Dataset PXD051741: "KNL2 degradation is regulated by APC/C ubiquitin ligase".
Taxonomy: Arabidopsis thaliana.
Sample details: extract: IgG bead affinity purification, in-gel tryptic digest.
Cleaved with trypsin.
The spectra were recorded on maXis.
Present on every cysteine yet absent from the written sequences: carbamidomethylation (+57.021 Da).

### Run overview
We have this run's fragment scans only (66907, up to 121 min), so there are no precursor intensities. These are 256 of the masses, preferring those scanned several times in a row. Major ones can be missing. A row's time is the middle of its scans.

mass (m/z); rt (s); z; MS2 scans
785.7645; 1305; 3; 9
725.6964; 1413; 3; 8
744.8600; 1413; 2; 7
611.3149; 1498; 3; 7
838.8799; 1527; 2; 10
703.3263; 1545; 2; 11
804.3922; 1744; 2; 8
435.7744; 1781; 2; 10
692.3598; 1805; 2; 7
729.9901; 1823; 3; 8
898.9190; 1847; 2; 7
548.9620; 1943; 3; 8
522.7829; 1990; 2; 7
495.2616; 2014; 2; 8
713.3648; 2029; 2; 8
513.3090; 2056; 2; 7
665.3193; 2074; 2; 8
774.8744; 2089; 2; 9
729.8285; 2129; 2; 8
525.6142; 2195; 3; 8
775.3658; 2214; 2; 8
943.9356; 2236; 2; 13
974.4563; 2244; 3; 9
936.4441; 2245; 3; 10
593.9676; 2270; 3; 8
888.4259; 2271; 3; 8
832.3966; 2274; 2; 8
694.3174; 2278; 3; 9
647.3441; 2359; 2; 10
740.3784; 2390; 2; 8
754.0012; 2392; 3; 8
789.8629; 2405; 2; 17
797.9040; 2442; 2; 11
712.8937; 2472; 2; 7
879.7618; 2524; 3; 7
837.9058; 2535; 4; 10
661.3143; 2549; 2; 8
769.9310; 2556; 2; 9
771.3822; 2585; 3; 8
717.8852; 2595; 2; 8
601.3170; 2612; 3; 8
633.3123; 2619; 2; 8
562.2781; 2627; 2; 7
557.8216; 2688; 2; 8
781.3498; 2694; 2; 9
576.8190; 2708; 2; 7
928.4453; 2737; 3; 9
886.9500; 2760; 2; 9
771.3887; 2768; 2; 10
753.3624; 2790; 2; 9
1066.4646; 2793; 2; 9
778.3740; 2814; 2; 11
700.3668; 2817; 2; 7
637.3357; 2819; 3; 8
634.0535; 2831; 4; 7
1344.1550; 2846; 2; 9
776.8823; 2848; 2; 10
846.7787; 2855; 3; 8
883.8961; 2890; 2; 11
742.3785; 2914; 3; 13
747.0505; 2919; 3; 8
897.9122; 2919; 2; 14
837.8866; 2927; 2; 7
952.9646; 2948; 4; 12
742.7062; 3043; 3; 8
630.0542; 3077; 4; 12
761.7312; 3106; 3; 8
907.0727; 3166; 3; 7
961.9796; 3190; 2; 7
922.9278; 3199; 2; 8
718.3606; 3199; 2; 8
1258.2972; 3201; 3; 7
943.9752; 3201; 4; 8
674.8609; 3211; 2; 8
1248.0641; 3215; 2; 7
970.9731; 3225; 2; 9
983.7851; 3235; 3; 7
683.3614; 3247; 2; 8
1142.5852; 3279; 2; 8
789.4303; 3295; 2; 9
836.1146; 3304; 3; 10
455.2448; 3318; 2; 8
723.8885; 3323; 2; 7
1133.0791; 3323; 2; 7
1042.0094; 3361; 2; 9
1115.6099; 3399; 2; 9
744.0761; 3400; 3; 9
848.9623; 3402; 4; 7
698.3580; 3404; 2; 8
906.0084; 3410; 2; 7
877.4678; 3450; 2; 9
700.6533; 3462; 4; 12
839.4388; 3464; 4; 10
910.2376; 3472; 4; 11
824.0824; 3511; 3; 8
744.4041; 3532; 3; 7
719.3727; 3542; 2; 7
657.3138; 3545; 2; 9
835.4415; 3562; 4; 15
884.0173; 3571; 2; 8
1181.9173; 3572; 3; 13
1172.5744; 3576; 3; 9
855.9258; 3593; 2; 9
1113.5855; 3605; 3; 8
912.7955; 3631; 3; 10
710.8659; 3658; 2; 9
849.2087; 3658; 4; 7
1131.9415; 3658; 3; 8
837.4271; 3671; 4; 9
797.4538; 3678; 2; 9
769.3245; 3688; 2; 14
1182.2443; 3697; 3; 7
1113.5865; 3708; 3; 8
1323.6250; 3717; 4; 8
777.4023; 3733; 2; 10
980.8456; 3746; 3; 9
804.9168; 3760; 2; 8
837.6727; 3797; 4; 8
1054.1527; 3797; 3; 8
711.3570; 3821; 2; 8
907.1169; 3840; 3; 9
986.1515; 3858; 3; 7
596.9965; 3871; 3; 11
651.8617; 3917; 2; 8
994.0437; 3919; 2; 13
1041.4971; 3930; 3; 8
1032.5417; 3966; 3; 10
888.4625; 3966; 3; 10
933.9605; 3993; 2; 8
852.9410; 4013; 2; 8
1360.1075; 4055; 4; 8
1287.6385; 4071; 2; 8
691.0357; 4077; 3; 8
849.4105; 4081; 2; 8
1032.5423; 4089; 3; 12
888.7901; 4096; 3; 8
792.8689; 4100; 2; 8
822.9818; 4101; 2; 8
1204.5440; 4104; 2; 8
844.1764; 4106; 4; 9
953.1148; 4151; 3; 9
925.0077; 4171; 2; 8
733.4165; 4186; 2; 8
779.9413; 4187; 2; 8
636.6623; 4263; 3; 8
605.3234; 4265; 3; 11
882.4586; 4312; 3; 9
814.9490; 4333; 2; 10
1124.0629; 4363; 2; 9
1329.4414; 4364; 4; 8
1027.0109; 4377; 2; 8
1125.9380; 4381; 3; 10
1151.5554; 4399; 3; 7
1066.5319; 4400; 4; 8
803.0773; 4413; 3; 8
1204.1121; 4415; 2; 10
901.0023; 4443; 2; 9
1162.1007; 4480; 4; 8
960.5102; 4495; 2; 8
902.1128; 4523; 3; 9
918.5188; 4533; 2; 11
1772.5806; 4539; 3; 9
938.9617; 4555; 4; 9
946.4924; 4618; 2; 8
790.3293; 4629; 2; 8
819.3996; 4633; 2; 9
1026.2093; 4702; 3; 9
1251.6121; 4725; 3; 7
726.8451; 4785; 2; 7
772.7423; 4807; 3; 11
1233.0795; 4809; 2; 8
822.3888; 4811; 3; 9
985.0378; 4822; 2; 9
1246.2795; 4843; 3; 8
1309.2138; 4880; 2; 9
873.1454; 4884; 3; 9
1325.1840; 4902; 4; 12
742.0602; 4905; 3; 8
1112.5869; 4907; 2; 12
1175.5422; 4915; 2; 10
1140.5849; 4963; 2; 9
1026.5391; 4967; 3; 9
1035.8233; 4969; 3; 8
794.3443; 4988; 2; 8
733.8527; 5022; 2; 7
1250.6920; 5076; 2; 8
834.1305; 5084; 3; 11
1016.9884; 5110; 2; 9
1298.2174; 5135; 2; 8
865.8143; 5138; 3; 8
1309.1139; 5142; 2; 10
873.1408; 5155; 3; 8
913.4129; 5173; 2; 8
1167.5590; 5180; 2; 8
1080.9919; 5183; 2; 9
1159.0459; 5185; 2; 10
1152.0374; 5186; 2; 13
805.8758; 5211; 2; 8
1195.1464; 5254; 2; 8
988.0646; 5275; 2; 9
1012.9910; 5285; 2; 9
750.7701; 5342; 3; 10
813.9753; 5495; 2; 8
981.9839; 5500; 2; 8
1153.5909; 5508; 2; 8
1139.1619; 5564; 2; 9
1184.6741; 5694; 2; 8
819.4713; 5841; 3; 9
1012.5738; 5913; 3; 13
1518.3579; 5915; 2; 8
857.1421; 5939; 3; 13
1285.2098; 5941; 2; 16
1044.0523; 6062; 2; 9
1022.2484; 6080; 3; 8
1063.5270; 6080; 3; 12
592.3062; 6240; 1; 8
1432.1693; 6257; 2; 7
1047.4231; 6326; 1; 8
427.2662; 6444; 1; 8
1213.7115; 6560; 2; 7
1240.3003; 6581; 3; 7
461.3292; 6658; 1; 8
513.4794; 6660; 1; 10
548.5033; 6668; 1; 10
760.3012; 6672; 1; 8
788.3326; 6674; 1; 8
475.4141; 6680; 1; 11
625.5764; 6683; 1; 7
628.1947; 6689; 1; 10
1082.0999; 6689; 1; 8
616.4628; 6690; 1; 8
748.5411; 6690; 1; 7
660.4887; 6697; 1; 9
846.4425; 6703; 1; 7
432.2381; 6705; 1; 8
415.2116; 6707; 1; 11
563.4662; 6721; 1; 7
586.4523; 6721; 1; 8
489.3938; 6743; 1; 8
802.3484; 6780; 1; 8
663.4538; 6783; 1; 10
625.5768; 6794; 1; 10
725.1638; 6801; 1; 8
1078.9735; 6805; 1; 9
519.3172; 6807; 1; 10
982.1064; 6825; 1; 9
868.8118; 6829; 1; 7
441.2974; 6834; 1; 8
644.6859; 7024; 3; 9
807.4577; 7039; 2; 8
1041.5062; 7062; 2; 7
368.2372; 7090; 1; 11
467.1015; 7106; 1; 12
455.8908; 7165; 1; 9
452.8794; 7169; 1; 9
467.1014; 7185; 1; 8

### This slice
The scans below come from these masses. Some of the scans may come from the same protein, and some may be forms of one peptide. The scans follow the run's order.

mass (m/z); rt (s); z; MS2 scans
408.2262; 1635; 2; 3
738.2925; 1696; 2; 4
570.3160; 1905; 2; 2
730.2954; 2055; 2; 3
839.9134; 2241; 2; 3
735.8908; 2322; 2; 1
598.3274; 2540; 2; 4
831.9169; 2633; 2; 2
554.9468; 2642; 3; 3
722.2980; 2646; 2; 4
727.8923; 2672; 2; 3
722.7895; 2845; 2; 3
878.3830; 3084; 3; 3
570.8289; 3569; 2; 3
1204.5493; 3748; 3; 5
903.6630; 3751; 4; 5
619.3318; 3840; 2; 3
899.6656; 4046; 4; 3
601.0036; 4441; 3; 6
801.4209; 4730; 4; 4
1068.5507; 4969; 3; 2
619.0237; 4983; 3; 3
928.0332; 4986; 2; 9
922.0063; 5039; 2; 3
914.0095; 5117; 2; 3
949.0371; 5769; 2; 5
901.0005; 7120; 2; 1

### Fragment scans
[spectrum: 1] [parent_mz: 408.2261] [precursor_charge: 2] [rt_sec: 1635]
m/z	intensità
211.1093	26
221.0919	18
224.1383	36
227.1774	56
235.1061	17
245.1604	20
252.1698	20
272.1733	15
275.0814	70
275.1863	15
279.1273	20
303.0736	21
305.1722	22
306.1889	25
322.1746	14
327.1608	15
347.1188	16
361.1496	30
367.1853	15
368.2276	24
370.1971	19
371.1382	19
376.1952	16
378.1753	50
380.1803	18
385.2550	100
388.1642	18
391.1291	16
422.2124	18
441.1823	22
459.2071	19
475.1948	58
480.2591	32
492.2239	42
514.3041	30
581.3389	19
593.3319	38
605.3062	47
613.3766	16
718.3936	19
Proposed peptide: PLINCAK (almost certain, 98%)
Fragment annotation: 378.1753 is y3 +CAK, 492.2239 is y4 +N, 605.3062 is y5 +I, 718.3936 is y6 +L, 361.1496 is y3-NH3, 475.1948 is y4-NH3, 388.1642 is INC internal

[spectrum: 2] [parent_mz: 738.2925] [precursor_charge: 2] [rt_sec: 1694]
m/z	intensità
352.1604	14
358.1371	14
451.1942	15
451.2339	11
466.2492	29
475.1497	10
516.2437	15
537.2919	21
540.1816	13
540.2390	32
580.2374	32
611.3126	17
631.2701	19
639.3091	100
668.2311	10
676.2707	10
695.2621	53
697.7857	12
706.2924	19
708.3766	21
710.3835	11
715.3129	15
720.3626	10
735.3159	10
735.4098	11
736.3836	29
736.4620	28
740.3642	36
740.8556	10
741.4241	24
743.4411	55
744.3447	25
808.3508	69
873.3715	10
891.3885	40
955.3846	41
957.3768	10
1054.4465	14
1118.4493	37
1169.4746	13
Proposed peptide: GANDYM(+15.99)LDEM(+15.99)ER (almost certain, 99%)
Fragment annotation: 451.1942 is y3 +M(+15.99)ER, 580.2374 is y4 +E, 695.2621 is y5 +D, 808.3508 is y6 +L, 955.3846 is y7 +M(+15.99), 1118.4493 is y8 +Y, 358.1371 is b4, 668.2311 is b6 +YM(+15.99), 516.2437 is y4-CH4SO, 631.2701 is y5-CH4SO, 891.3885 is y7-CH4SO, 1054.4465 is y8-CH4SO, 1169.4746 is y9-CH4SO, 706.2924 is p-CH4SO^2

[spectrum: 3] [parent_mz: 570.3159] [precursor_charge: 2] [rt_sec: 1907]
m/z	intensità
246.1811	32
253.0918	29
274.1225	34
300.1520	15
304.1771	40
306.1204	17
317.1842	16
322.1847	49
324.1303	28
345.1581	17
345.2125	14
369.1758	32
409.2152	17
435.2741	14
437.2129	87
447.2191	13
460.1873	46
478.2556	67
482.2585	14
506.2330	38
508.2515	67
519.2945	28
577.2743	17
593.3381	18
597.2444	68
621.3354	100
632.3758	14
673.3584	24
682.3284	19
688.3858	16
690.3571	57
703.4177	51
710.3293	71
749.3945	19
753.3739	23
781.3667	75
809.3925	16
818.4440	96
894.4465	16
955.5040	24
Proposed peptide: ALHDALCIVK (almost certain, 99%)
Fragment annotation: 246.1811 is y2 +VK, 519.2945 is y4 +CI, 632.3758 is y5 +L, 703.4177 is y6 +A, 818.4440 is y7 +D, 955.5040 is y8 +H, 478.2556 is y8^2, 322.1847 is b3 +ALH, 437.2129 is b4 +D, 508.2515 is b5 +A, 621.3354 is b6 +L, 781.3667 is b7 +C, 894.4465 is b8 +I, 304.1771 is b3-H2O, 593.3381 is a6, 753.3739 is a7, 253.0918 is HD internal, 274.1225 is LC internal, 324.1303 is HDA internal, 345.1581 is ALC internal, 460.1873 is DALC internal

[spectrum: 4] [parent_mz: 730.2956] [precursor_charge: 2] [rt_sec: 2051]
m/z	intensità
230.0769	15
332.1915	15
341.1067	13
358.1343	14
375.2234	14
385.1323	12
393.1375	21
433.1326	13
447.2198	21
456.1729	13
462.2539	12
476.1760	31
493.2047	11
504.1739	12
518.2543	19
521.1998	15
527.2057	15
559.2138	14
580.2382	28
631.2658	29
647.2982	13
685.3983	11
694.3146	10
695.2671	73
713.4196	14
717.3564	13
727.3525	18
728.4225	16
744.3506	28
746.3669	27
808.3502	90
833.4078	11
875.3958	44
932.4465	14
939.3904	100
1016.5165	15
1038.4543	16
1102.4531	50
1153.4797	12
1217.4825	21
Against scan 2, this peptide measures about 15.99 Da lighter. Recurring here: scan 2's b4, y4, y5 and y6. Shifted by that mass: that scan's y7 to 939.3904, y8 to 1102.4531.
Proposed peptide: GANDYMLDEM(+15.99)ER (almost certain, 99%)
Fragment annotation: 580.2382 is y4, 695.2671 is y5 +D, 808.3502 is y6 +L, 939.3904 is y7 +M, 1102.4531 is y8 +Y, 1217.4825 is y9 +D, 358.1343 is b4, 521.1998 is b5 +Y, 631.2658 is y5-CH4SO, 744.3506 is y6-CH4SO, 875.3958 is y7-CH4SO, 1038.4543 is y8-CH4SO, 1153.4797 is y9-CH4SO, 341.1067 is b4-NH3, 504.1739 is b5-NH3, 493.2047 is a5, 230.0769 is ND internal, 393.1375 is NDY internal

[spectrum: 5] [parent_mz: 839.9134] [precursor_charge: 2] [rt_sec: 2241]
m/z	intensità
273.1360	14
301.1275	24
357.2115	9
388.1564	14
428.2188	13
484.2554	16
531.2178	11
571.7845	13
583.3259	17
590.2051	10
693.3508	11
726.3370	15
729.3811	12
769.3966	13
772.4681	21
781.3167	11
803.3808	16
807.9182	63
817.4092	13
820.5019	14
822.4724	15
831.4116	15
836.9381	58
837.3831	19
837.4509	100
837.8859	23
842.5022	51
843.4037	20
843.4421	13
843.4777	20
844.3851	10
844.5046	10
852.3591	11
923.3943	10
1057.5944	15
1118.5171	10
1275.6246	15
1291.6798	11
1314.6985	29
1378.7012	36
Proposed peptide: HYSSM(+15.99)GLDLVNGTIR (highly likely, 90%)
Fragment annotation: 772.4681 is y7, 1057.5944 is y10 +GLD, 1291.6798 is y12 +SM(+15.99), 1378.7012 is y13 +S, 301.1275 is b2 +HY, 388.1564 is b3 +S, 1314.6985 is y13-CH4SO, 273.1360 is a2, 807.9182 is p-CH4SO^2, 831.4116 is p-NH3^2

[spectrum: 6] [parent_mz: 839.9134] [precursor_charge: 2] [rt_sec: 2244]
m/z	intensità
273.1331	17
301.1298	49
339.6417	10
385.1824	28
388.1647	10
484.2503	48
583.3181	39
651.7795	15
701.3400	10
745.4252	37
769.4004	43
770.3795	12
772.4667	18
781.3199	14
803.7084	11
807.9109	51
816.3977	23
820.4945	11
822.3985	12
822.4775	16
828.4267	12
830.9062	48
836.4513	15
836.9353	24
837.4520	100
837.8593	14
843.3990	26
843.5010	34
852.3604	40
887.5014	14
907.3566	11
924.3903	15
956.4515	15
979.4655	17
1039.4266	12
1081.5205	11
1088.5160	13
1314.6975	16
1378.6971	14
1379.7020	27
The same precursor as scan 5 and at about the same time. Shared peaks include scan 5's b2, b3, y7 and y13.
Proposed peptide: HYSSM(+15.99)GLDLVNGTIR (highly likely, 90%)
Fragment annotation: 772.4667 is y7, 887.5014 is y8 +D, 1378.6971 is y13, 301.1298 is b2 +HY, 388.1647 is b3 +S, 907.3566 is b8, 1314.6975 is y13-CH4SO, 956.4515 is b9-CH4SO, 273.1331 is a2, 807.9109 is p-CH4SO^2, 830.9062 is p-H2O^2

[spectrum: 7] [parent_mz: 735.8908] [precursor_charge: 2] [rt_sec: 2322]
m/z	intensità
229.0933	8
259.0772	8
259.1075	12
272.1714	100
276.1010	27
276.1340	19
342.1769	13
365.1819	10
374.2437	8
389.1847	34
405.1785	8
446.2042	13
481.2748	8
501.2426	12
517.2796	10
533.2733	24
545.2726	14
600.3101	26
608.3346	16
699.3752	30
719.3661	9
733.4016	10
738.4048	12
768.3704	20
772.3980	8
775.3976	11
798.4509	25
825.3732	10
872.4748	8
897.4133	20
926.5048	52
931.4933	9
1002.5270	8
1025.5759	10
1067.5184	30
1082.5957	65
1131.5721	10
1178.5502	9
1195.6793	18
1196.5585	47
Proposed peptide: M(+15.99)QLGVQVVVNDPR (almost certain, 99%)
Fragment annotation: 272.1714 is y2 +PR, 501.2426 is y4 +ND, 600.3101 is y5 +V, 699.3752 is y6 +V, 798.4509 is y7 +V, 926.5048 is y8 +Q, 1025.5759 is y9 +V, 1082.5957 is y10 +G, 1195.6793 is y11 +L, 276.1010 is b2 +M(+15.99)Q, 389.1847 is b3 +L, 446.2042 is b4 +G, 545.2726 is b5 +V, 772.3980 is b7 +QV, 259.0772 is b2-NH3, 481.2748 is b5-CH4SO, 517.2796 is a5
Likely also present: NNLEAGVIEPAMSK/2 at m/z 736.87, with 229.0933 is b2, 342.1769 is b3, 365.1819 is y3, 533.2733 is y5, 775.3976 is y7, 931.4933 is y9, 1002.5270 is y10, 1131.5721 is y11

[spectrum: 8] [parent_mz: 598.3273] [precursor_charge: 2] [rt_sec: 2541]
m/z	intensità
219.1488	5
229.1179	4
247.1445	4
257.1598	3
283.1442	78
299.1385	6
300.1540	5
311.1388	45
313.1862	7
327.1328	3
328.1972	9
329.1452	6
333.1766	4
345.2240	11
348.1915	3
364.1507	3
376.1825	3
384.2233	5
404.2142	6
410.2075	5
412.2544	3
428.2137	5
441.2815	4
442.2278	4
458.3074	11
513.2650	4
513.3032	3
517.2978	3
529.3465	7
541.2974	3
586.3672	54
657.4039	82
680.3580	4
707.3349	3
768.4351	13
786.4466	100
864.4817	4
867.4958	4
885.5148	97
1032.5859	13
Proposed peptide: YFVEAGAIAVR (almost certain, 99%)
Fragment annotation: 345.2240 is y3 +AVR, 458.3074 is y4 +I, 529.3465 is y5 +A, 586.3672 is y6 +G, 657.4039 is y7 +A, 786.4466 is y8 +E, 885.5148 is y9 +V, 1032.5859 is y10 +F, 311.1388 is b2 +YF, 410.2075 is b3 +V, 257.1598 is y2-NH3, 328.1972 is y3-NH3, 441.2815 is y4-NH3, 768.4351 is y8-H2O, 283.1442 is a2, 219.1488 is FV-CO internal, 229.1179 is VE internal, 247.1445 is FV internal, 300.1540 is VEA internal, 313.1862 is AGAI internal, 329.1452 is EAGA internal

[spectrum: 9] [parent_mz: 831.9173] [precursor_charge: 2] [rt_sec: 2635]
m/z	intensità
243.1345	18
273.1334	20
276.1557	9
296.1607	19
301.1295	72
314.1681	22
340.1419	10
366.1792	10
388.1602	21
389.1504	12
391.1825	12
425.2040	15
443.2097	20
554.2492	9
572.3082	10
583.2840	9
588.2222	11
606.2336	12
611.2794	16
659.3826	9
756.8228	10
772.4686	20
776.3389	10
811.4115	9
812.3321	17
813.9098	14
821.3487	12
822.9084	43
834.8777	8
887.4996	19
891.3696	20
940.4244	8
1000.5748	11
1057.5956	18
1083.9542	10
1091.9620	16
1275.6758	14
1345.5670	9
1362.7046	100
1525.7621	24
Compared with scan 5, the neutral mass is about 15.99 Da lighter. Recurring here: scan 5's b2, b3, y7 and y10. Moved by the same mass: scan 5's y12 to 1275.6758, y13 to 1362.7046.
Proposed peptide: HYSSMGLDLVNGTIR (almost certain, 99%)
Fragment annotation: 659.3826 is y6, 772.4686 is y7 +L, 887.4996 is y8 +D, 1000.5748 is y9 +L, 1057.5956 is y10 +G, 1275.6758 is y12 +SM, 1362.7046 is y13 +S, 1525.7621 is y14 +Y, 301.1295 is b2 +HY, 388.1602 is b3 +S, 606.2336 is b5 +SM, 776.3389 is b7 +GL, 891.3696 is b8 +D, 588.2222 is b5-H2O, 273.1334 is a2, 822.9084 is p-H2O^2

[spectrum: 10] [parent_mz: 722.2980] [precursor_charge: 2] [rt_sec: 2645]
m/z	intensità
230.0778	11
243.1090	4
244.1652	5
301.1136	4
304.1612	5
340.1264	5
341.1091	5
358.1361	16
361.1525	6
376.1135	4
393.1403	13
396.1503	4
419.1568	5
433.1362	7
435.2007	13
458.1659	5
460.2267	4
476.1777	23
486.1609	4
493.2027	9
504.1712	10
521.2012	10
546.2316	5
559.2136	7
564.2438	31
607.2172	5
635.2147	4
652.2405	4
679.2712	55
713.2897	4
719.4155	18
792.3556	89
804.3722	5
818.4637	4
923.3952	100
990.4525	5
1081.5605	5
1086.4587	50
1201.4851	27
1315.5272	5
Against scan 4, this peptide measures about 16.00 Da lighter. The peaks in common include scan 4's b4 and b5. Shifted by that mass: scan 4's y4 to 564.2438, y5 to 679.2712, y6 to 792.3556, y7 to 923.3952, y8 to 1086.4587.
Proposed peptide: GANDYMLDEMER (almost certain, 99%)
Fragment annotation: 304.1612 is y2 +ER, 435.2007 is y3 +M, 564.2438 is y4 +E, 679.2712 is y5 +D, 792.3556 is y6 +L, 923.3952 is y7 +M, 1086.4587 is y8 +Y, 1201.4851 is y9 +D, 1315.5272 is y10 +N, 243.1090 is b3 +GAN, 358.1361 is b4 +D, 521.2012 is b5 +Y, 652.2405 is b6 +M, 546.2316 is y4-H2O, 340.1264 is b4-H2O, 341.1091 is b4-NH3, 504.1712 is b5-NH3, 635.2147 is b6-NH3, 493.2027 is a5, 713.2897 is p-H2O^2, 230.0778 is ND internal, 301.1136 is AND internal, 393.1403 is NDY internal

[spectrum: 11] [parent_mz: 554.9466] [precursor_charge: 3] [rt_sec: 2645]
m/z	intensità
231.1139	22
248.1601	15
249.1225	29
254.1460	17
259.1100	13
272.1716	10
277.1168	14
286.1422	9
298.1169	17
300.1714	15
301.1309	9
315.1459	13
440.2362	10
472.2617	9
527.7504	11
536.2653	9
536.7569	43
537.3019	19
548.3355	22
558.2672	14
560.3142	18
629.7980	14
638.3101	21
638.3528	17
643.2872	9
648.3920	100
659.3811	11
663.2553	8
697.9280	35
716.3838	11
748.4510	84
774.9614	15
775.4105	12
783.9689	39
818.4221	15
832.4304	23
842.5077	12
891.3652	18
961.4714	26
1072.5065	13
The same neutral mass as scan 9, in a different charge state and at about the same time. The peaks in common include that scan's b2, b8 and y6.
Proposed peptide: HYSSMGLDLVNGTIR (highly likely, 90%)
Fragment annotation: 560.3142 is y5, 659.3811 is y6 +V, 301.1309 is b2 +HY, 663.2553 is b6, 891.3652 is b8 +LD

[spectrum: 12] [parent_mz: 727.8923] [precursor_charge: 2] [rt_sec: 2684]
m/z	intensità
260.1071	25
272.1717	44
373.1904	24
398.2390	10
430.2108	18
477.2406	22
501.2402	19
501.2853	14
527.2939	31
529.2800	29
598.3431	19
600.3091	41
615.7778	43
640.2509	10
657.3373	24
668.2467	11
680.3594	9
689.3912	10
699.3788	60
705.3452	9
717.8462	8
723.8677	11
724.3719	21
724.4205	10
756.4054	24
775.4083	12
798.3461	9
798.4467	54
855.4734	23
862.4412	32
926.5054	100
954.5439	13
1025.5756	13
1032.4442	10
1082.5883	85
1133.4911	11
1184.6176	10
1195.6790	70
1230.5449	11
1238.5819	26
Relative to scan 7, this peptide measures about 16.00 Da lighter. Shared peaks include scan 7's y4, y5, y6, y7, y8, y9, y10 and y11. Shifted by that mass: scan 7's b2 to 260.1071, b3 to 373.1904, b4 to 430.2108, b5 to 529.2800, b7 to 756.4054.
Proposed peptide: MQLGVQVVVNDPR (almost certain, 99%)
Fragment annotation: 272.1717 is y2 +PR, 501.2402 is y4 +ND, 600.3091 is y5 +V, 699.3788 is y6 +V, 798.4467 is y7 +V, 926.5054 is y8 +Q, 1025.5756 is y9 +V, 1082.5883 is y10 +G, 1195.6790 is y11 +L, 598.3431 is y11^2, 260.1071 is b2 +MQ, 373.1904 is b3 +L, 430.2108 is b4 +G, 529.2800 is b5 +V, 657.3373 is b6 +Q, 756.4054 is b7 +V, 855.4734 is b8 +V, 954.5439 is b9 +V, 501.2853 is a5, 398.2390 is QLGV internal

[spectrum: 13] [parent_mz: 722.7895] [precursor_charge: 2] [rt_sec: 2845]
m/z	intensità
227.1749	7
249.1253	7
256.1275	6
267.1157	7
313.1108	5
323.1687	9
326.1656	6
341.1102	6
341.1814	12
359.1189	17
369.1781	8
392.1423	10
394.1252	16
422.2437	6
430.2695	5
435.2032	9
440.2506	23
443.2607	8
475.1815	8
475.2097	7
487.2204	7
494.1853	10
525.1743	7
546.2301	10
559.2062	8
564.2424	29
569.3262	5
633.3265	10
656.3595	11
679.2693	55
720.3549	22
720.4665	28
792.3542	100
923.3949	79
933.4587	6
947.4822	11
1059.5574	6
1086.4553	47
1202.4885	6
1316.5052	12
Compared with scan 10, this peptide measures about 0.98 Da heavier. Shared peaks include that scan's y3, y4, y5, y6, y7 and y8. Shifted by that mass: scan 10's b4 to 359.1189, y10 to 1316.5052.
Proposed peptide: GAN(+0.98)DYMLDEMER (almost certain, 98%)
Fragment annotation: 435.2032 is y3 +MER, 564.2424 is y4 +E, 679.2693 is y5 +D, 792.3542 is y6 +L, 923.3949 is y7 +M, 1086.4553 is y8 +Y, 1316.5052 is y10 +N(+0.98)D, 359.1189 is b4, 546.2301 is y4-H2O, 341.1102 is b4-H2O, 394.1252 is N(+0.98)DY internal

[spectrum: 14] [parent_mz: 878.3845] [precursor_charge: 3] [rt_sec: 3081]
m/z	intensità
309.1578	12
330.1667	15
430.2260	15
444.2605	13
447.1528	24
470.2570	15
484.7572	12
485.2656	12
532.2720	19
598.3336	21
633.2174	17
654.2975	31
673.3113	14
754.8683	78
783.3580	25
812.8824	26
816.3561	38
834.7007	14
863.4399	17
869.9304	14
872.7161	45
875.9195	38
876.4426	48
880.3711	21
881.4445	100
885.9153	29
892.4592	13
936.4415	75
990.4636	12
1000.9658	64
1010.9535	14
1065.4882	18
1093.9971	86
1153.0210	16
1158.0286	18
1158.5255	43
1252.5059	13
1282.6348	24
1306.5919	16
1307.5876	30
Proposed peptide: ADMEGEETFDPAHLGSADEVVEER (highly likely, 90%)
Fragment annotation: 532.2720 is y4, 754.8683 is y14^2, 885.9153 is y16^2 +FD, 936.4415 is y17^2 +T, 1000.9658 is y18^2 +E, 1065.4882 is y19^2 +E, 1093.9971 is y20^2 +G, 1158.5255 is y21^2 +E, 816.3561 is y22^3 +M, 447.1528 is b4, 633.2174 is b6 +GE, 872.7161 is p-NH3^3

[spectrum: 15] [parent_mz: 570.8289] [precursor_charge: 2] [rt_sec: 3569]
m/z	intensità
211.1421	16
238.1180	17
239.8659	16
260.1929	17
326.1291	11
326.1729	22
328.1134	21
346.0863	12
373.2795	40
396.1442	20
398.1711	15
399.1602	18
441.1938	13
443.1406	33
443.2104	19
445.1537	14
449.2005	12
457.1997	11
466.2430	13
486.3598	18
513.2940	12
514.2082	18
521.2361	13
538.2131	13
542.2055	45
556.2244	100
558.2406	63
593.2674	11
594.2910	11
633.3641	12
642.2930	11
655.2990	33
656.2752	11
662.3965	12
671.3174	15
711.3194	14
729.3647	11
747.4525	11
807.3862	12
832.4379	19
Proposed peptide: (+26.02)-IADDDVILIK (highly likely, 90%)
Fragment annotation: 260.1929 is y2 +IK, 373.2795 is y3 +L, 486.3598 is y4 +I, 211.1421 is b2 +(+26.02)-IA, 326.1729 is b3 +D, 441.1938 is b4 +D, 556.2244 is b5 +D, 655.2990 is b6 +V, 538.2131 is b5-H2O, 346.0863 is DDD internal, 443.2104 is DDVI internal, 445.1537 is DDDV internal

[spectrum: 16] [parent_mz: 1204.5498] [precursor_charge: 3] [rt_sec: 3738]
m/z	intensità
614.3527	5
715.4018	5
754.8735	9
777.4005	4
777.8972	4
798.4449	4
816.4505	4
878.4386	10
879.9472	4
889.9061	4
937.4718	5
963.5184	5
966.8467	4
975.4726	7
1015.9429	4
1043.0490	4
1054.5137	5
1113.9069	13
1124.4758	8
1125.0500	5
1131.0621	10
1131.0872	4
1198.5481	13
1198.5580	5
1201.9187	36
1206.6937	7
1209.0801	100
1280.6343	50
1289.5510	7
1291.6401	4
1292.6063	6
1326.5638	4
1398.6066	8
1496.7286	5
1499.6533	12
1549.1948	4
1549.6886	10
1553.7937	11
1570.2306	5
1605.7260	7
Proposed peptide: ATGATLVTTFADM(+15.99)EGEETFDPAHLGSADEVVEER (about even, 60%)
Fragment annotation: 754.8735 is y14^2, 1289.5510 is y23^2, 1398.6066 is y25^2 +FA, 1499.6533 is y27^2 +TT, 1549.1948 is y28^2 +V, 1605.7260 is y29^2 +L, 614.3527 is b7, 715.4018 is b8 +T, 816.4505 is b9 +T, 963.5184 is b10 +F, 798.4449 is b9-H2O, 1198.5481 is p-H2O^3, 1549.6886 is y28^2 isotope

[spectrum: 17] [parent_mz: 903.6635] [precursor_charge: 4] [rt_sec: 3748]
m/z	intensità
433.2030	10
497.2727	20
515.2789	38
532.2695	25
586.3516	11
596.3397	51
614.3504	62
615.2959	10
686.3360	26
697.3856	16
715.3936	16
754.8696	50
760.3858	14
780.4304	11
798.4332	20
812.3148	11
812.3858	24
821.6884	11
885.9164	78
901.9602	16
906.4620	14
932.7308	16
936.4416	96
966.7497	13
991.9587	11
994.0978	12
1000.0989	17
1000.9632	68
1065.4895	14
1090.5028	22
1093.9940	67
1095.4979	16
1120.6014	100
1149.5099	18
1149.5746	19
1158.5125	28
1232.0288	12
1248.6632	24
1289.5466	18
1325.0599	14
Compared with scan 14, this peptide measures about 978.49 Da heavier. The peaks in common include that scan's y4, y14^2, y16^2, y17^2, y18^2, y19^2, y20^2 and y21^2.
Proposed peptide: ATGATLVTTFADM(+15.99)EGEETFDPAHLGSADEVVEER (almost certain, 99%)
Fragment annotation: 433.2030 is y3 +EER, 532.2695 is y4 +V, 760.3858 is y6 +EV, 1090.5028 is y10, 754.8696 is y14^2, 812.3858 is y15^2 +D, 885.9164 is y16^2 +F, 936.4416 is y17^2 +T, 1000.9632 is y18^2 +E, 1065.4895 is y19^2 +E, 1093.9940 is y20^2 +G, 1158.5125 is y21^2 +E, 1232.0288 is y22^2 +M(+15.99), 821.6884 is y22^3, 1289.5466 is y23^2 +D, 1325.0599 is y24^2 +A, 932.7308 is y25^3 +F, 1000.0989 is y27^3 +TT, 515.2789 is b6, 614.3504 is b7 +V, 715.3936 is b8 +T, 1149.5746 is b12, 991.9587 is y18-H2O^2, 1149.5099 is y21-H2O^2, 497.2727 is b6-H2O, 596.3397 is b7-H2O, 697.3856 is b8-H2O, 798.4332 is b9-H2O, 586.3516 is a7

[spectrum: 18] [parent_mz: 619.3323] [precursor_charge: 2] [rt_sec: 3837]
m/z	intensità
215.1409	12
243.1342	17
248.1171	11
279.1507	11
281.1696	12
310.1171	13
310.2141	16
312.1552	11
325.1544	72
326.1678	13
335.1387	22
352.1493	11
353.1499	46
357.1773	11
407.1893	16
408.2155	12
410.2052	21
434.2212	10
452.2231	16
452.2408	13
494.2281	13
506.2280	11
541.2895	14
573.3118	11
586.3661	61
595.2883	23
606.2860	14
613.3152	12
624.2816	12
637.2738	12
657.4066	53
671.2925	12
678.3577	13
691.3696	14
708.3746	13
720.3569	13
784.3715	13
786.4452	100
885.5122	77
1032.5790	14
Against scan 8, this peptide measures about 42.01 Da heavier. Shared peaks include that scan's y6, y7, y8, y9 and y10. Moved by the same mass: that scan's b2 to 353.1499, b3 to 452.2231.
Proposed peptide: (+42.01)-YFVEAGAIAVR (highly likely, 85%)
Fragment annotation: 586.3661 is y6, 657.4066 is y7 +A, 786.4452 is y8 +E, 885.5122 is y9 +V, 1032.5790 is y10 +F, 353.1499 is b2 +(+42.01)-YF, 452.2231 is b3 +V, 335.1387 is b2-H2O, 325.1544 is a2, 357.1773 is VEAG internal

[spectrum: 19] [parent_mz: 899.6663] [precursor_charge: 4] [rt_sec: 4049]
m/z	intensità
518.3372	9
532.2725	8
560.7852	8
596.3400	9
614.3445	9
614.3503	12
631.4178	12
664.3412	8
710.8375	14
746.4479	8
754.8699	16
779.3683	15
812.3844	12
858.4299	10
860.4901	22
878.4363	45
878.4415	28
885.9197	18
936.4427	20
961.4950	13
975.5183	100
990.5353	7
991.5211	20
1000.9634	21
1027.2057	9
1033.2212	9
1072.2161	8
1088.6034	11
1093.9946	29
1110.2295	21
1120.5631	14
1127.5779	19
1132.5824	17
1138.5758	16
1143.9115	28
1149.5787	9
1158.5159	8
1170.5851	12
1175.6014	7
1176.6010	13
Compared with scan 17, this peptide measures about 15.99 Da lighter. The peaks in common include scan 17's y4, y14^2, y15^2, y16^2, y17^2, y18^2, y20^2 and y21^2.
Proposed peptide: ATGATLVTTFADMEGEETFDPAHLGSADEVVEER (highly likely, 90%)
Fragment annotation: 532.2725 is y4, 754.8699 is y14^2, 812.3844 is y15^2 +D, 885.9197 is y16^2 +F, 936.4427 is y17^2 +T, 1000.9634 is y18^2 +E, 1093.9946 is y20^2 +GE, 1158.5159 is y21^2 +E, 614.3503 is b7, 1149.5787 is b12, 596.3400 is b7-H2O

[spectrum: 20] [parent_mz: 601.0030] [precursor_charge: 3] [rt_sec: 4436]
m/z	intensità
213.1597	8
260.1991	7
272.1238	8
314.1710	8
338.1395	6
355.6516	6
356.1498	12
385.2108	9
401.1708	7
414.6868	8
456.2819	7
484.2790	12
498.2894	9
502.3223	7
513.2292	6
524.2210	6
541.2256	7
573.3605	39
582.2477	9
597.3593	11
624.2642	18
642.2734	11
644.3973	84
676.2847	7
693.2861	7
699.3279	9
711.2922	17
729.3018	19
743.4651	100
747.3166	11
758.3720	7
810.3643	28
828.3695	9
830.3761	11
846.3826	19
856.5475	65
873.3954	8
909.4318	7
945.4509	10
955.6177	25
Proposed peptide: EVGDGTTSVVIVAAELLK (almost certain, 99%)
Fragment annotation: 260.1991 is y2 +LK, 502.3223 is y4 +EL, 573.3605 is y5 +A, 644.3973 is y6 +A, 743.4651 is y7 +V, 856.5475 is y8 +I, 955.6177 is y9 +V, 401.1708 is b4, 747.3166 is b8, 846.3826 is b9 +V, 945.4509 is b10 +V, 541.2256 is b6-H2O, 642.2734 is b7-H2O, 729.3018 is b8-H2O, 828.3695 is b9-H2O, 213.1597 is VI internal, 272.1238 is VGD internal, 314.1710 is AEL internal, 385.2108 is AAEL internal

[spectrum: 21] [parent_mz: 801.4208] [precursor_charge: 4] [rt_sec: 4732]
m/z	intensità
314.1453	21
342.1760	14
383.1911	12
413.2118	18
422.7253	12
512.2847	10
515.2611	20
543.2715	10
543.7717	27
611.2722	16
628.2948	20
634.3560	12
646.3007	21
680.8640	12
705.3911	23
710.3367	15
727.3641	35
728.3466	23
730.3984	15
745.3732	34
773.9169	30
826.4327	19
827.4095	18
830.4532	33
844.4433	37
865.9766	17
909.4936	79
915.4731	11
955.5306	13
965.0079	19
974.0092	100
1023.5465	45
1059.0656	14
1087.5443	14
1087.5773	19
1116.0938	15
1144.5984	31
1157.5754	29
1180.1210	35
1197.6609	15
Proposed peptide: TLESNTVVAGGGAVESALSVYLEHLATTLGSR (almost certain, 99%)
Fragment annotation: 634.3560 is y6, 705.3911 is y7 +A, 955.5306 is y9 +HL, 1197.6609 is y11 +LE, 680.8640 is y12^2 +Y, 730.3984 is y13^2 +V, 773.9169 is y14^2 +S, 830.4532 is y15^2 +L, 865.9766 is y16^2 +A, 909.4936 is y17^2 +S, 974.0092 is y18^2 +E, 1023.5465 is y19^2 +V, 1059.0656 is y20^2 +A, 1087.5773 is y21^2 +G, 1116.0938 is y22^2 +G, 1144.5984 is y23^2 +G, 1180.1210 is y24^2 +A, 646.3007 is b6, 745.3732 is b7 +V, 844.4433 is b8 +V, 915.4731 is b9 +A, 1157.5754 is b13, 965.0079 is y18-H2O^2, 628.2948 is b6-H2O, 727.3641 is b7-H2O, 728.3466 is b7-NH3, 826.4327 is b8-H2O, 827.4095 is b8-NH3

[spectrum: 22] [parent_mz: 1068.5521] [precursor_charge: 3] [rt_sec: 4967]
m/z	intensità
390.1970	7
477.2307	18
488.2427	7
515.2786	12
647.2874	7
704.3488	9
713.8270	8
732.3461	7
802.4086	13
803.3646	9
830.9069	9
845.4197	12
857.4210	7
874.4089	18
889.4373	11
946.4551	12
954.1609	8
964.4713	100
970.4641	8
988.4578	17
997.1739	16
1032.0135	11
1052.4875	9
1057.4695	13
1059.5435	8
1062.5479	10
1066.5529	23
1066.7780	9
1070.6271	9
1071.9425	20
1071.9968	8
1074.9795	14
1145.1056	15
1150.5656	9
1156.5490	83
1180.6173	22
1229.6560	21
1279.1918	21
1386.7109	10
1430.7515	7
Proposed peptide: TLESN(+0.98)TVVAGGGAVESALSVYLEHLATTLGSR (about even, 55%)
Fragment annotation: 1229.6560 is y25^2, 1279.1918 is y26^2 +V, 1430.7515 is y29^2 +SN(+0.98)T, 954.1609 is y29^3, 997.1739 is y30^3 +E, 647.2874 is b6, 845.4197 is b8 +VV, 1386.7109 is b28^2, 1066.5529 is y10-H2O, 1180.6173 is y11-NH3, 1062.5479 is p-H2O^3

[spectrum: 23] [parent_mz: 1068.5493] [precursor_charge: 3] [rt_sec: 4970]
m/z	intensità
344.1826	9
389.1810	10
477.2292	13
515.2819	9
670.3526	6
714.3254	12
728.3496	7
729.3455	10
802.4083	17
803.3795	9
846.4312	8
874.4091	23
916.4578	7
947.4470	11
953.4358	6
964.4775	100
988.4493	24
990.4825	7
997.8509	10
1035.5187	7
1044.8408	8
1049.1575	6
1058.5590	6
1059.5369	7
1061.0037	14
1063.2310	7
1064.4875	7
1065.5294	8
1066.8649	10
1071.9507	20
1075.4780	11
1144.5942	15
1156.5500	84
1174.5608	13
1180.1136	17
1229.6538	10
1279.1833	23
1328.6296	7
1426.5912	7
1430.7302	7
Compared with scan 21, the neutral mass is about 0.97 Da heavier. Shared peaks include that scan's y23^2 and y24^2. Shifted by that mass: that scan's b9 to 916.4578.
Proposed peptide: TLESN(+0.98)TVVAGGGAVESALSVYLEHLATTLGSR (about even, 55%)
Fragment annotation: 1144.5942 is y23^2, 1180.1136 is y24^2 +A, 1229.6538 is y25^2 +V, 1279.1833 is y26^2 +V, 1430.7302 is y29^2 +SN(+0.98)T, 344.1826 is b3 +TLE, 916.4578 is b9, 728.3496 is b7-H2O

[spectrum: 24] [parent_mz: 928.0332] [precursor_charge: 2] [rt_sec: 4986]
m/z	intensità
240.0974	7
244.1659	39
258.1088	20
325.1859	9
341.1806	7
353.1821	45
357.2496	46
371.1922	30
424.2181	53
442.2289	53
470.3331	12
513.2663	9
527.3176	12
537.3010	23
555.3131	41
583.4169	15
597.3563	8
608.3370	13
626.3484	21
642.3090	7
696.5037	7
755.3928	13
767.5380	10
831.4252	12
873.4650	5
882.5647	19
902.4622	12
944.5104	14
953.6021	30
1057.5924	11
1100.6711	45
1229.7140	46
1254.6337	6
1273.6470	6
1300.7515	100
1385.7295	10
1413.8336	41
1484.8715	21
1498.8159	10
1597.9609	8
Proposed peptide: EQLAIAEFADALLIIPK (almost certain, 99%)
Fragment annotation: 244.1659 is y2 +PK, 357.2496 is y3 +I, 470.3331 is y4 +I, 583.4169 is y5 +L, 696.5037 is y6 +L, 767.5380 is y7 +A, 882.5647 is y8 +D, 953.6021 is y9 +A, 1100.6711 is y10 +F, 1229.7140 is y11 +E, 1300.7515 is y12 +A, 1413.8336 is y13 +I, 1484.8715 is y14 +A, 1597.9609 is y15 +L, 258.1088 is b2 +EQ, 371.1922 is b3 +L, 442.2289 is b4 +A, 555.3131 is b5 +I, 626.3484 is b6 +A, 755.3928 is b7 +E, 902.4622 is b8 +F, 1385.7295 is b13, 1498.8159 is b14 +I, 240.0974 is b2-H2O, 353.1821 is b3-H2O, 424.2181 is b4-H2O, 537.3010 is b5-H2O, 608.3370 is b6-H2O, 1254.6337 is b12-H2O, 527.3176 is a5

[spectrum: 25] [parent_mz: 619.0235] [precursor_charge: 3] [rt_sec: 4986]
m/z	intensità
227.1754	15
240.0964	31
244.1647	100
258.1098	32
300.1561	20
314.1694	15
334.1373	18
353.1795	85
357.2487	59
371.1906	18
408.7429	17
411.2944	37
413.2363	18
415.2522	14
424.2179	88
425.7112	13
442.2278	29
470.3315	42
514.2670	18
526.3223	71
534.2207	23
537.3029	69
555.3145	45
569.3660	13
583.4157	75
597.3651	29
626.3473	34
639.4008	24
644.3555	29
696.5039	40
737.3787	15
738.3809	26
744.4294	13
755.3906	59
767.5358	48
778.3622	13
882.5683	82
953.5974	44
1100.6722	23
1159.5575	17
Same neutral mass as scan 24, at another charge and at about the same time. Shared peaks include scan 24's y3, y4, y5, y6, y7, y8, y9 and y10.
Proposed peptide: EQLAIAEFADALLIIPK (almost certain, 99%)
Fragment annotation: 244.1647 is y2 +PK, 357.2487 is y3 +I, 470.3315 is y4 +I, 583.4157 is y5 +L, 696.5039 is y6 +L, 767.5358 is y7 +A, 882.5683 is y8 +D, 953.5974 is y9 +A, 1100.6722 is y10 +F, 258.1098 is b2 +EQ, 371.1906 is b3 +L, 442.2278 is b4 +A, 555.3145 is b5 +I, 626.3473 is b6 +A, 755.3906 is b7 +E, 1159.5575 is b11, 240.0964 is b2-H2O, 353.1795 is b3-H2O, 424.2179 is b4-H2O, 537.3029 is b5-H2O, 737.3787 is b7-H2O, 227.1754 is LL internal, 300.1561 is DAL internal, 314.1694 is IAE internal, 334.1373 is FAD internal, 411.2944 is ALLI internal, 413.2363 is DALL internal

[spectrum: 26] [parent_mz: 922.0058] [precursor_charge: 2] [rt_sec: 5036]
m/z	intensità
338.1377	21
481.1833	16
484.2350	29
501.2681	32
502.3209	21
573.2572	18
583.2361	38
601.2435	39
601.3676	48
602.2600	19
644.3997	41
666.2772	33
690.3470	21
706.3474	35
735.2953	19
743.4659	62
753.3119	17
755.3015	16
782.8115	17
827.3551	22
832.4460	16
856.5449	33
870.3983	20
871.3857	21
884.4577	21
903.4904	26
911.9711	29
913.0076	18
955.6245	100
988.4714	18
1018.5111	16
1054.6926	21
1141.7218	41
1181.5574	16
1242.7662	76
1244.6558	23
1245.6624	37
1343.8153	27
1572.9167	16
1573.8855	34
Against scan 20, the neutral mass is about 42.01 Da heavier. Shared peaks include scan 20's y4, y6, y7, y8 and y9.
Proposed peptide: (+42.01)-EVGDGTTSVVIVAAELLK (highly likely, 85%)
Fragment annotation: 502.3209 is y4, 644.3997 is y6 +AA, 743.4659 is y7 +V, 856.5449 is y8 +I, 955.6245 is y9 +V, 1054.6926 is y10 +V, 1141.7218 is y11 +S, 1242.7662 is y12 +T, 1343.8153 is y13 +T, 601.2435 is b6, 583.2361 is b6-H2O, 870.3983 is b9-H2O, 913.0076 is p-H2O^2

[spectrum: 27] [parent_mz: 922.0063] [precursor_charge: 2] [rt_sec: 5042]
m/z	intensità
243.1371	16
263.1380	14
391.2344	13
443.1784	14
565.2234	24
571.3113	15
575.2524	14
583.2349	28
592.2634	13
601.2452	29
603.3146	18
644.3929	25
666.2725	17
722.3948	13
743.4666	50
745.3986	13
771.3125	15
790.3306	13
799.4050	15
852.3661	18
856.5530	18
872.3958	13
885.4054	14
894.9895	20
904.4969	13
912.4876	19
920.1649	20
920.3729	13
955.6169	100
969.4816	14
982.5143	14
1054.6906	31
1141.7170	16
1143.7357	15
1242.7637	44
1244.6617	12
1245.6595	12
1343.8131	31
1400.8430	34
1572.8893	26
The same precursor as scan 26 and at about the same time. Recurring here: scan 26's y6, y7, y8, y9, y10, y11, y12 and y13.
Proposed peptide: (+42.01)-EVGDGTTSVVIVAAELLK (highly likely, 85%)
Fragment annotation: 644.3929 is y6, 743.4666 is y7 +V, 856.5530 is y8 +I, 955.6169 is y9 +V, 1054.6906 is y10 +V, 1141.7170 is y11 +S, 1242.7637 is y12 +T, 1343.8131 is y13 +T, 1400.8430 is y14 +G, 1572.8893 is y16 +GD, 443.1784 is b4, 601.2452 is b6 +GT, 583.2349 is b6-H2O, 771.3125 is b8-H2O, 243.1371 is a2

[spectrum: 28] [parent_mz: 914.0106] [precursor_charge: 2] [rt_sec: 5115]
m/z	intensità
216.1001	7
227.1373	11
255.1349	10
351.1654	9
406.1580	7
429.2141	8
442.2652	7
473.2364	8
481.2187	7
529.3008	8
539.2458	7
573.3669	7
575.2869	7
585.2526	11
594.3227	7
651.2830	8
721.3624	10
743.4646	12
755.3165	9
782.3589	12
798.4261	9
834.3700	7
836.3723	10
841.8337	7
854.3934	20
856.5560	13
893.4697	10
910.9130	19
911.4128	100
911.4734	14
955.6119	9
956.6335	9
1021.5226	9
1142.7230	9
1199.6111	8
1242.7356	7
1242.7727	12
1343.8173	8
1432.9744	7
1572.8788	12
Proposed peptide: (+26.02)-EVGDGTTSVVIVAAELLK (about even, 40%)
Fragment annotation: 573.3669 is y5, 743.4646 is y7 +VA, 856.5560 is y8 +I, 955.6119 is y9 +V, 1242.7727 is y12 +TSV, 1343.8173 is y13 +T, 1572.8788 is y16 +GDG, 255.1349 is b2 +(+26.02)-EV, 585.2526 is b6, 755.3165 is b8-H2O, 854.3934 is b9-H2O, 227.1373 is a2

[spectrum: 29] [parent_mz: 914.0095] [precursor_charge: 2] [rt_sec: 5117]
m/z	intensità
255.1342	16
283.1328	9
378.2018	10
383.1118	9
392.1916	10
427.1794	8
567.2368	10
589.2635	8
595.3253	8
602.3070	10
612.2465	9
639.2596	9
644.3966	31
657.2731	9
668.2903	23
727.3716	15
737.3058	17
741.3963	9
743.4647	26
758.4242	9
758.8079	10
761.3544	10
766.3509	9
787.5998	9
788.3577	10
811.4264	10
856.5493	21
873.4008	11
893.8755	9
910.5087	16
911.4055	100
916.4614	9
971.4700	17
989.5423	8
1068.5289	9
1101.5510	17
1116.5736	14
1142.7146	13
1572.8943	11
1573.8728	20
Proposed peptide: (+26.02)-EVGDGTTSVVIVAAELLK (about even, 40%)
Fragment annotation: 644.3966 is y6, 743.4647 is y7 +V, 856.5493 is y8 +I, 758.4242 is y15^2, 1572.8943 is y16 +G, 255.1342 is b2 +(+26.02)-EV, 427.1794 is b4 +GD, 971.4700 is b10, 567.2368 is b6-H2O, 668.2903 is b7-H2O

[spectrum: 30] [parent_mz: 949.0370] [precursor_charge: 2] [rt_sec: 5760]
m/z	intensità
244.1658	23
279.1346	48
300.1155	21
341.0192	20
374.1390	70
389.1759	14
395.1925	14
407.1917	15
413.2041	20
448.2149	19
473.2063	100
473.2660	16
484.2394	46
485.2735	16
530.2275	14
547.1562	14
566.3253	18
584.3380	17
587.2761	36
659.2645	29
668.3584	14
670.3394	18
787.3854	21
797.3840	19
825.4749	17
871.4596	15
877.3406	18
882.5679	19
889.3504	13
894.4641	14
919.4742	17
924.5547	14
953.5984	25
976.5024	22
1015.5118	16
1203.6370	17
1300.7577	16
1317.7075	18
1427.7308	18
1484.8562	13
Relative to scan 24, the neutral mass is about 42.01 Da heavier. Recurring here: scan 24's y2, y8, y9, y12 and y14. Moved by the same mass: that scan's b2 to 300.1155, b3 to 413.2041, b4 to 484.2394, b6 to 668.3584, b13 to 1427.7308.
Proposed peptide: (+42.01)-EQLAIAEFADALLIIPK (highly likely, 90%)
Fragment annotation: 244.1658 is y2 +PK, 882.5679 is y8, 953.5984 is y9 +A, 1300.7577 is y12 +AEF, 1484.8562 is y14 +AI, 300.1155 is b2 +(+42.01)-EQ, 413.2041 is b3 +L, 484.2394 is b4 +A, 668.3584 is b6 +IA, 1015.5118 is b9 +EFA, 1427.7308 is b13, 395.1925 is b3-H2O

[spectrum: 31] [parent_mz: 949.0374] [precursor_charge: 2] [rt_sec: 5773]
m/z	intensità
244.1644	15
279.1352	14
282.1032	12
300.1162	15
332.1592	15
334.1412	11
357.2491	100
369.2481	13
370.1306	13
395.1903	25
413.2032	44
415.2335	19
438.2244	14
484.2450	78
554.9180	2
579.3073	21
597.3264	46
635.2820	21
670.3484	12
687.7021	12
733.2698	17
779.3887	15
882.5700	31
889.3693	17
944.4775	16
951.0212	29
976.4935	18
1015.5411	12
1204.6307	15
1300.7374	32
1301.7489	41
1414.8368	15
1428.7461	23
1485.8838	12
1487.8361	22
The same precursor as scan 30 and at about the same time. Shared peaks include that scan's b2, b3, b4, y2, y8 and y12.
Proposed peptide: (+42.01)-EQLAIAEFADALLIIPK (highly likely, 90%)
Fragment annotation: 244.1644 is y2 +PK, 357.2491 is y3 +I, 882.5700 is y8, 1300.7374 is y12, 300.1162 is b2 +(+42.01)-EQ, 413.2032 is b3 +L, 484.2450 is b4 +A, 597.3264 is b5 +I, 944.4775 is b8 +AEF, 282.1032 is b2-H2O, 395.1903 is b3-H2O, 579.3073 is b5-H2O, 779.3887 is b7-H2O, 334.1412 is FAD internal, 369.2481 is LAIA internal, 1301.7489 is y12 isotope

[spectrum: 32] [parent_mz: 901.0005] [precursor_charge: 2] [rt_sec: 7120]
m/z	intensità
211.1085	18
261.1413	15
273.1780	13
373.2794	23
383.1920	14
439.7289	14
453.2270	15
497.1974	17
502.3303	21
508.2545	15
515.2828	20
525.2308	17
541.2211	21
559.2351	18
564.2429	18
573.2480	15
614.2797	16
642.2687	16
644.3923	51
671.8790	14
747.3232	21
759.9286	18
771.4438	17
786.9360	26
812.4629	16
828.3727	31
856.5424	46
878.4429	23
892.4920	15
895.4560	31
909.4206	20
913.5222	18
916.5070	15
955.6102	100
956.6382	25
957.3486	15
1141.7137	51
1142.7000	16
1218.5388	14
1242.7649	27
The same neutral mass as scan 20, at another charge, but 45 min later. The peaks in common include that scan's b8, y4, y6, y8 and y9.
Proposed peptide: EVGDGTTSVVIVAAELLK (almost certain, 99%)
Fragment annotation: 373.2794 is y3 +LLK, 502.3303 is y4 +E, 644.3923 is y6 +AA, 856.5424 is y8 +IV, 955.6102 is y9 +V, 1141.7137 is y11 +SV, 1242.7649 is y12 +T, 786.9360 is y16^2, 559.2351 is b6, 747.3232 is b8 +TS, 211.1085 is b2-H2O, 541.2211 is b6-H2O, 642.2687 is b7-H2O, 828.3727 is b9-H2O, 892.4920 is p-NH3^2

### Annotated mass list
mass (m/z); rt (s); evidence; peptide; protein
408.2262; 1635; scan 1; PLINCAK; CCT1
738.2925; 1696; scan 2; GANDYM(+15.99)LDEM(+15.99)ER; CCT1
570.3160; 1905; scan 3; ALHDALCIVK; CCT1
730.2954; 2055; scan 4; GANDYMLDEM(+15.99)ER; CCT1
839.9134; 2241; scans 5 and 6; HYSSM(+15.99)GLDLVNGTIR; CCT1
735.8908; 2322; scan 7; M(+15.99)QLGVQVVVNDPR; CCT1
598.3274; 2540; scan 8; YFVEAGAIAVR; CCT1
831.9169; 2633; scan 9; HYSSMGLDLVNGTIR; CCT1
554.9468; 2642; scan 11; HYSSMGLDLVNGTIR; CCT1
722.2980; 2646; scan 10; GANDYMLDEMER; CCT1
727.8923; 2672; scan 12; MQLGVQVVVNDPR; CCT1
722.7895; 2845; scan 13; GAN(+0.98)DYMLDEMER; CCT1
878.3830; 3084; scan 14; ADMEGEETFDPAHLGSADEVVEER; CCT1
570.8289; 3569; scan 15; (+26.02)-IADDDVILIK; CCT1
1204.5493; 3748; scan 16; ATGATLVTTFADM(+15.99)EGEETFDPAHLGSADEVVEER (uncertain); CCT1, if the peptide is right
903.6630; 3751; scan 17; ATGATLVTTFADM(+15.99)EGEETFDPAHLGSADEVVEER; CCT1
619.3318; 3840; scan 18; (+42.01)-YFVEAGAIAVR; CCT1
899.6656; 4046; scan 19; ATGATLVTTFADMEGEETFDPAHLGSADEVVEER; CCT1
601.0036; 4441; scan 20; EVGDGTTSVVIVAAELLK; CCT1
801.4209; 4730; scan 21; TLESNTVVAGGGAVESALSVYLEHLATTLGSR; CCT1
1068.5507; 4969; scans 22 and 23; TLESN(+0.98)TVVAGGGAVESALSVYLEHLATTLGSR (uncertain); CCT1, if the peptide is right
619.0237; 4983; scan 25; EQLAIAEFADALLIIPK; CCT1
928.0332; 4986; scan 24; EQLAIAEFADALLIIPK; CCT1
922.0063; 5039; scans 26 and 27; (+42.01)-EVGDGTTSVVIVAAELLK; CCT1
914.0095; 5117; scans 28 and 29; (+26.02)-EVGDGTTSVVIVAAELLK (only a guess); CCT1, if the peptide is right
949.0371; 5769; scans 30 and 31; (+42.01)-EQLAIAEFADALLIIPK; CCT1
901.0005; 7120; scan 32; EVGDGTTSVVIVAAELLK; CCT1

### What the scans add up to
- Scans 1, 2, 3, 4, 5, 6, 7, 8, 9, 10, 11, 12, 13, 14, 15, 17, 18, 19, 20, 21, 24, 25, 26, 27, 30, 31 and 32: 12 peptides of T-complex protein 1 subunit alpha (CCT1, P28769). These scans cover residues 88-105, 150-156, 249-261, 302-312, 325-368, 382-403, 405-453 and 485-499 of its 545 residues. Scans 16, 22, 23, 28 and 29 may belong here too.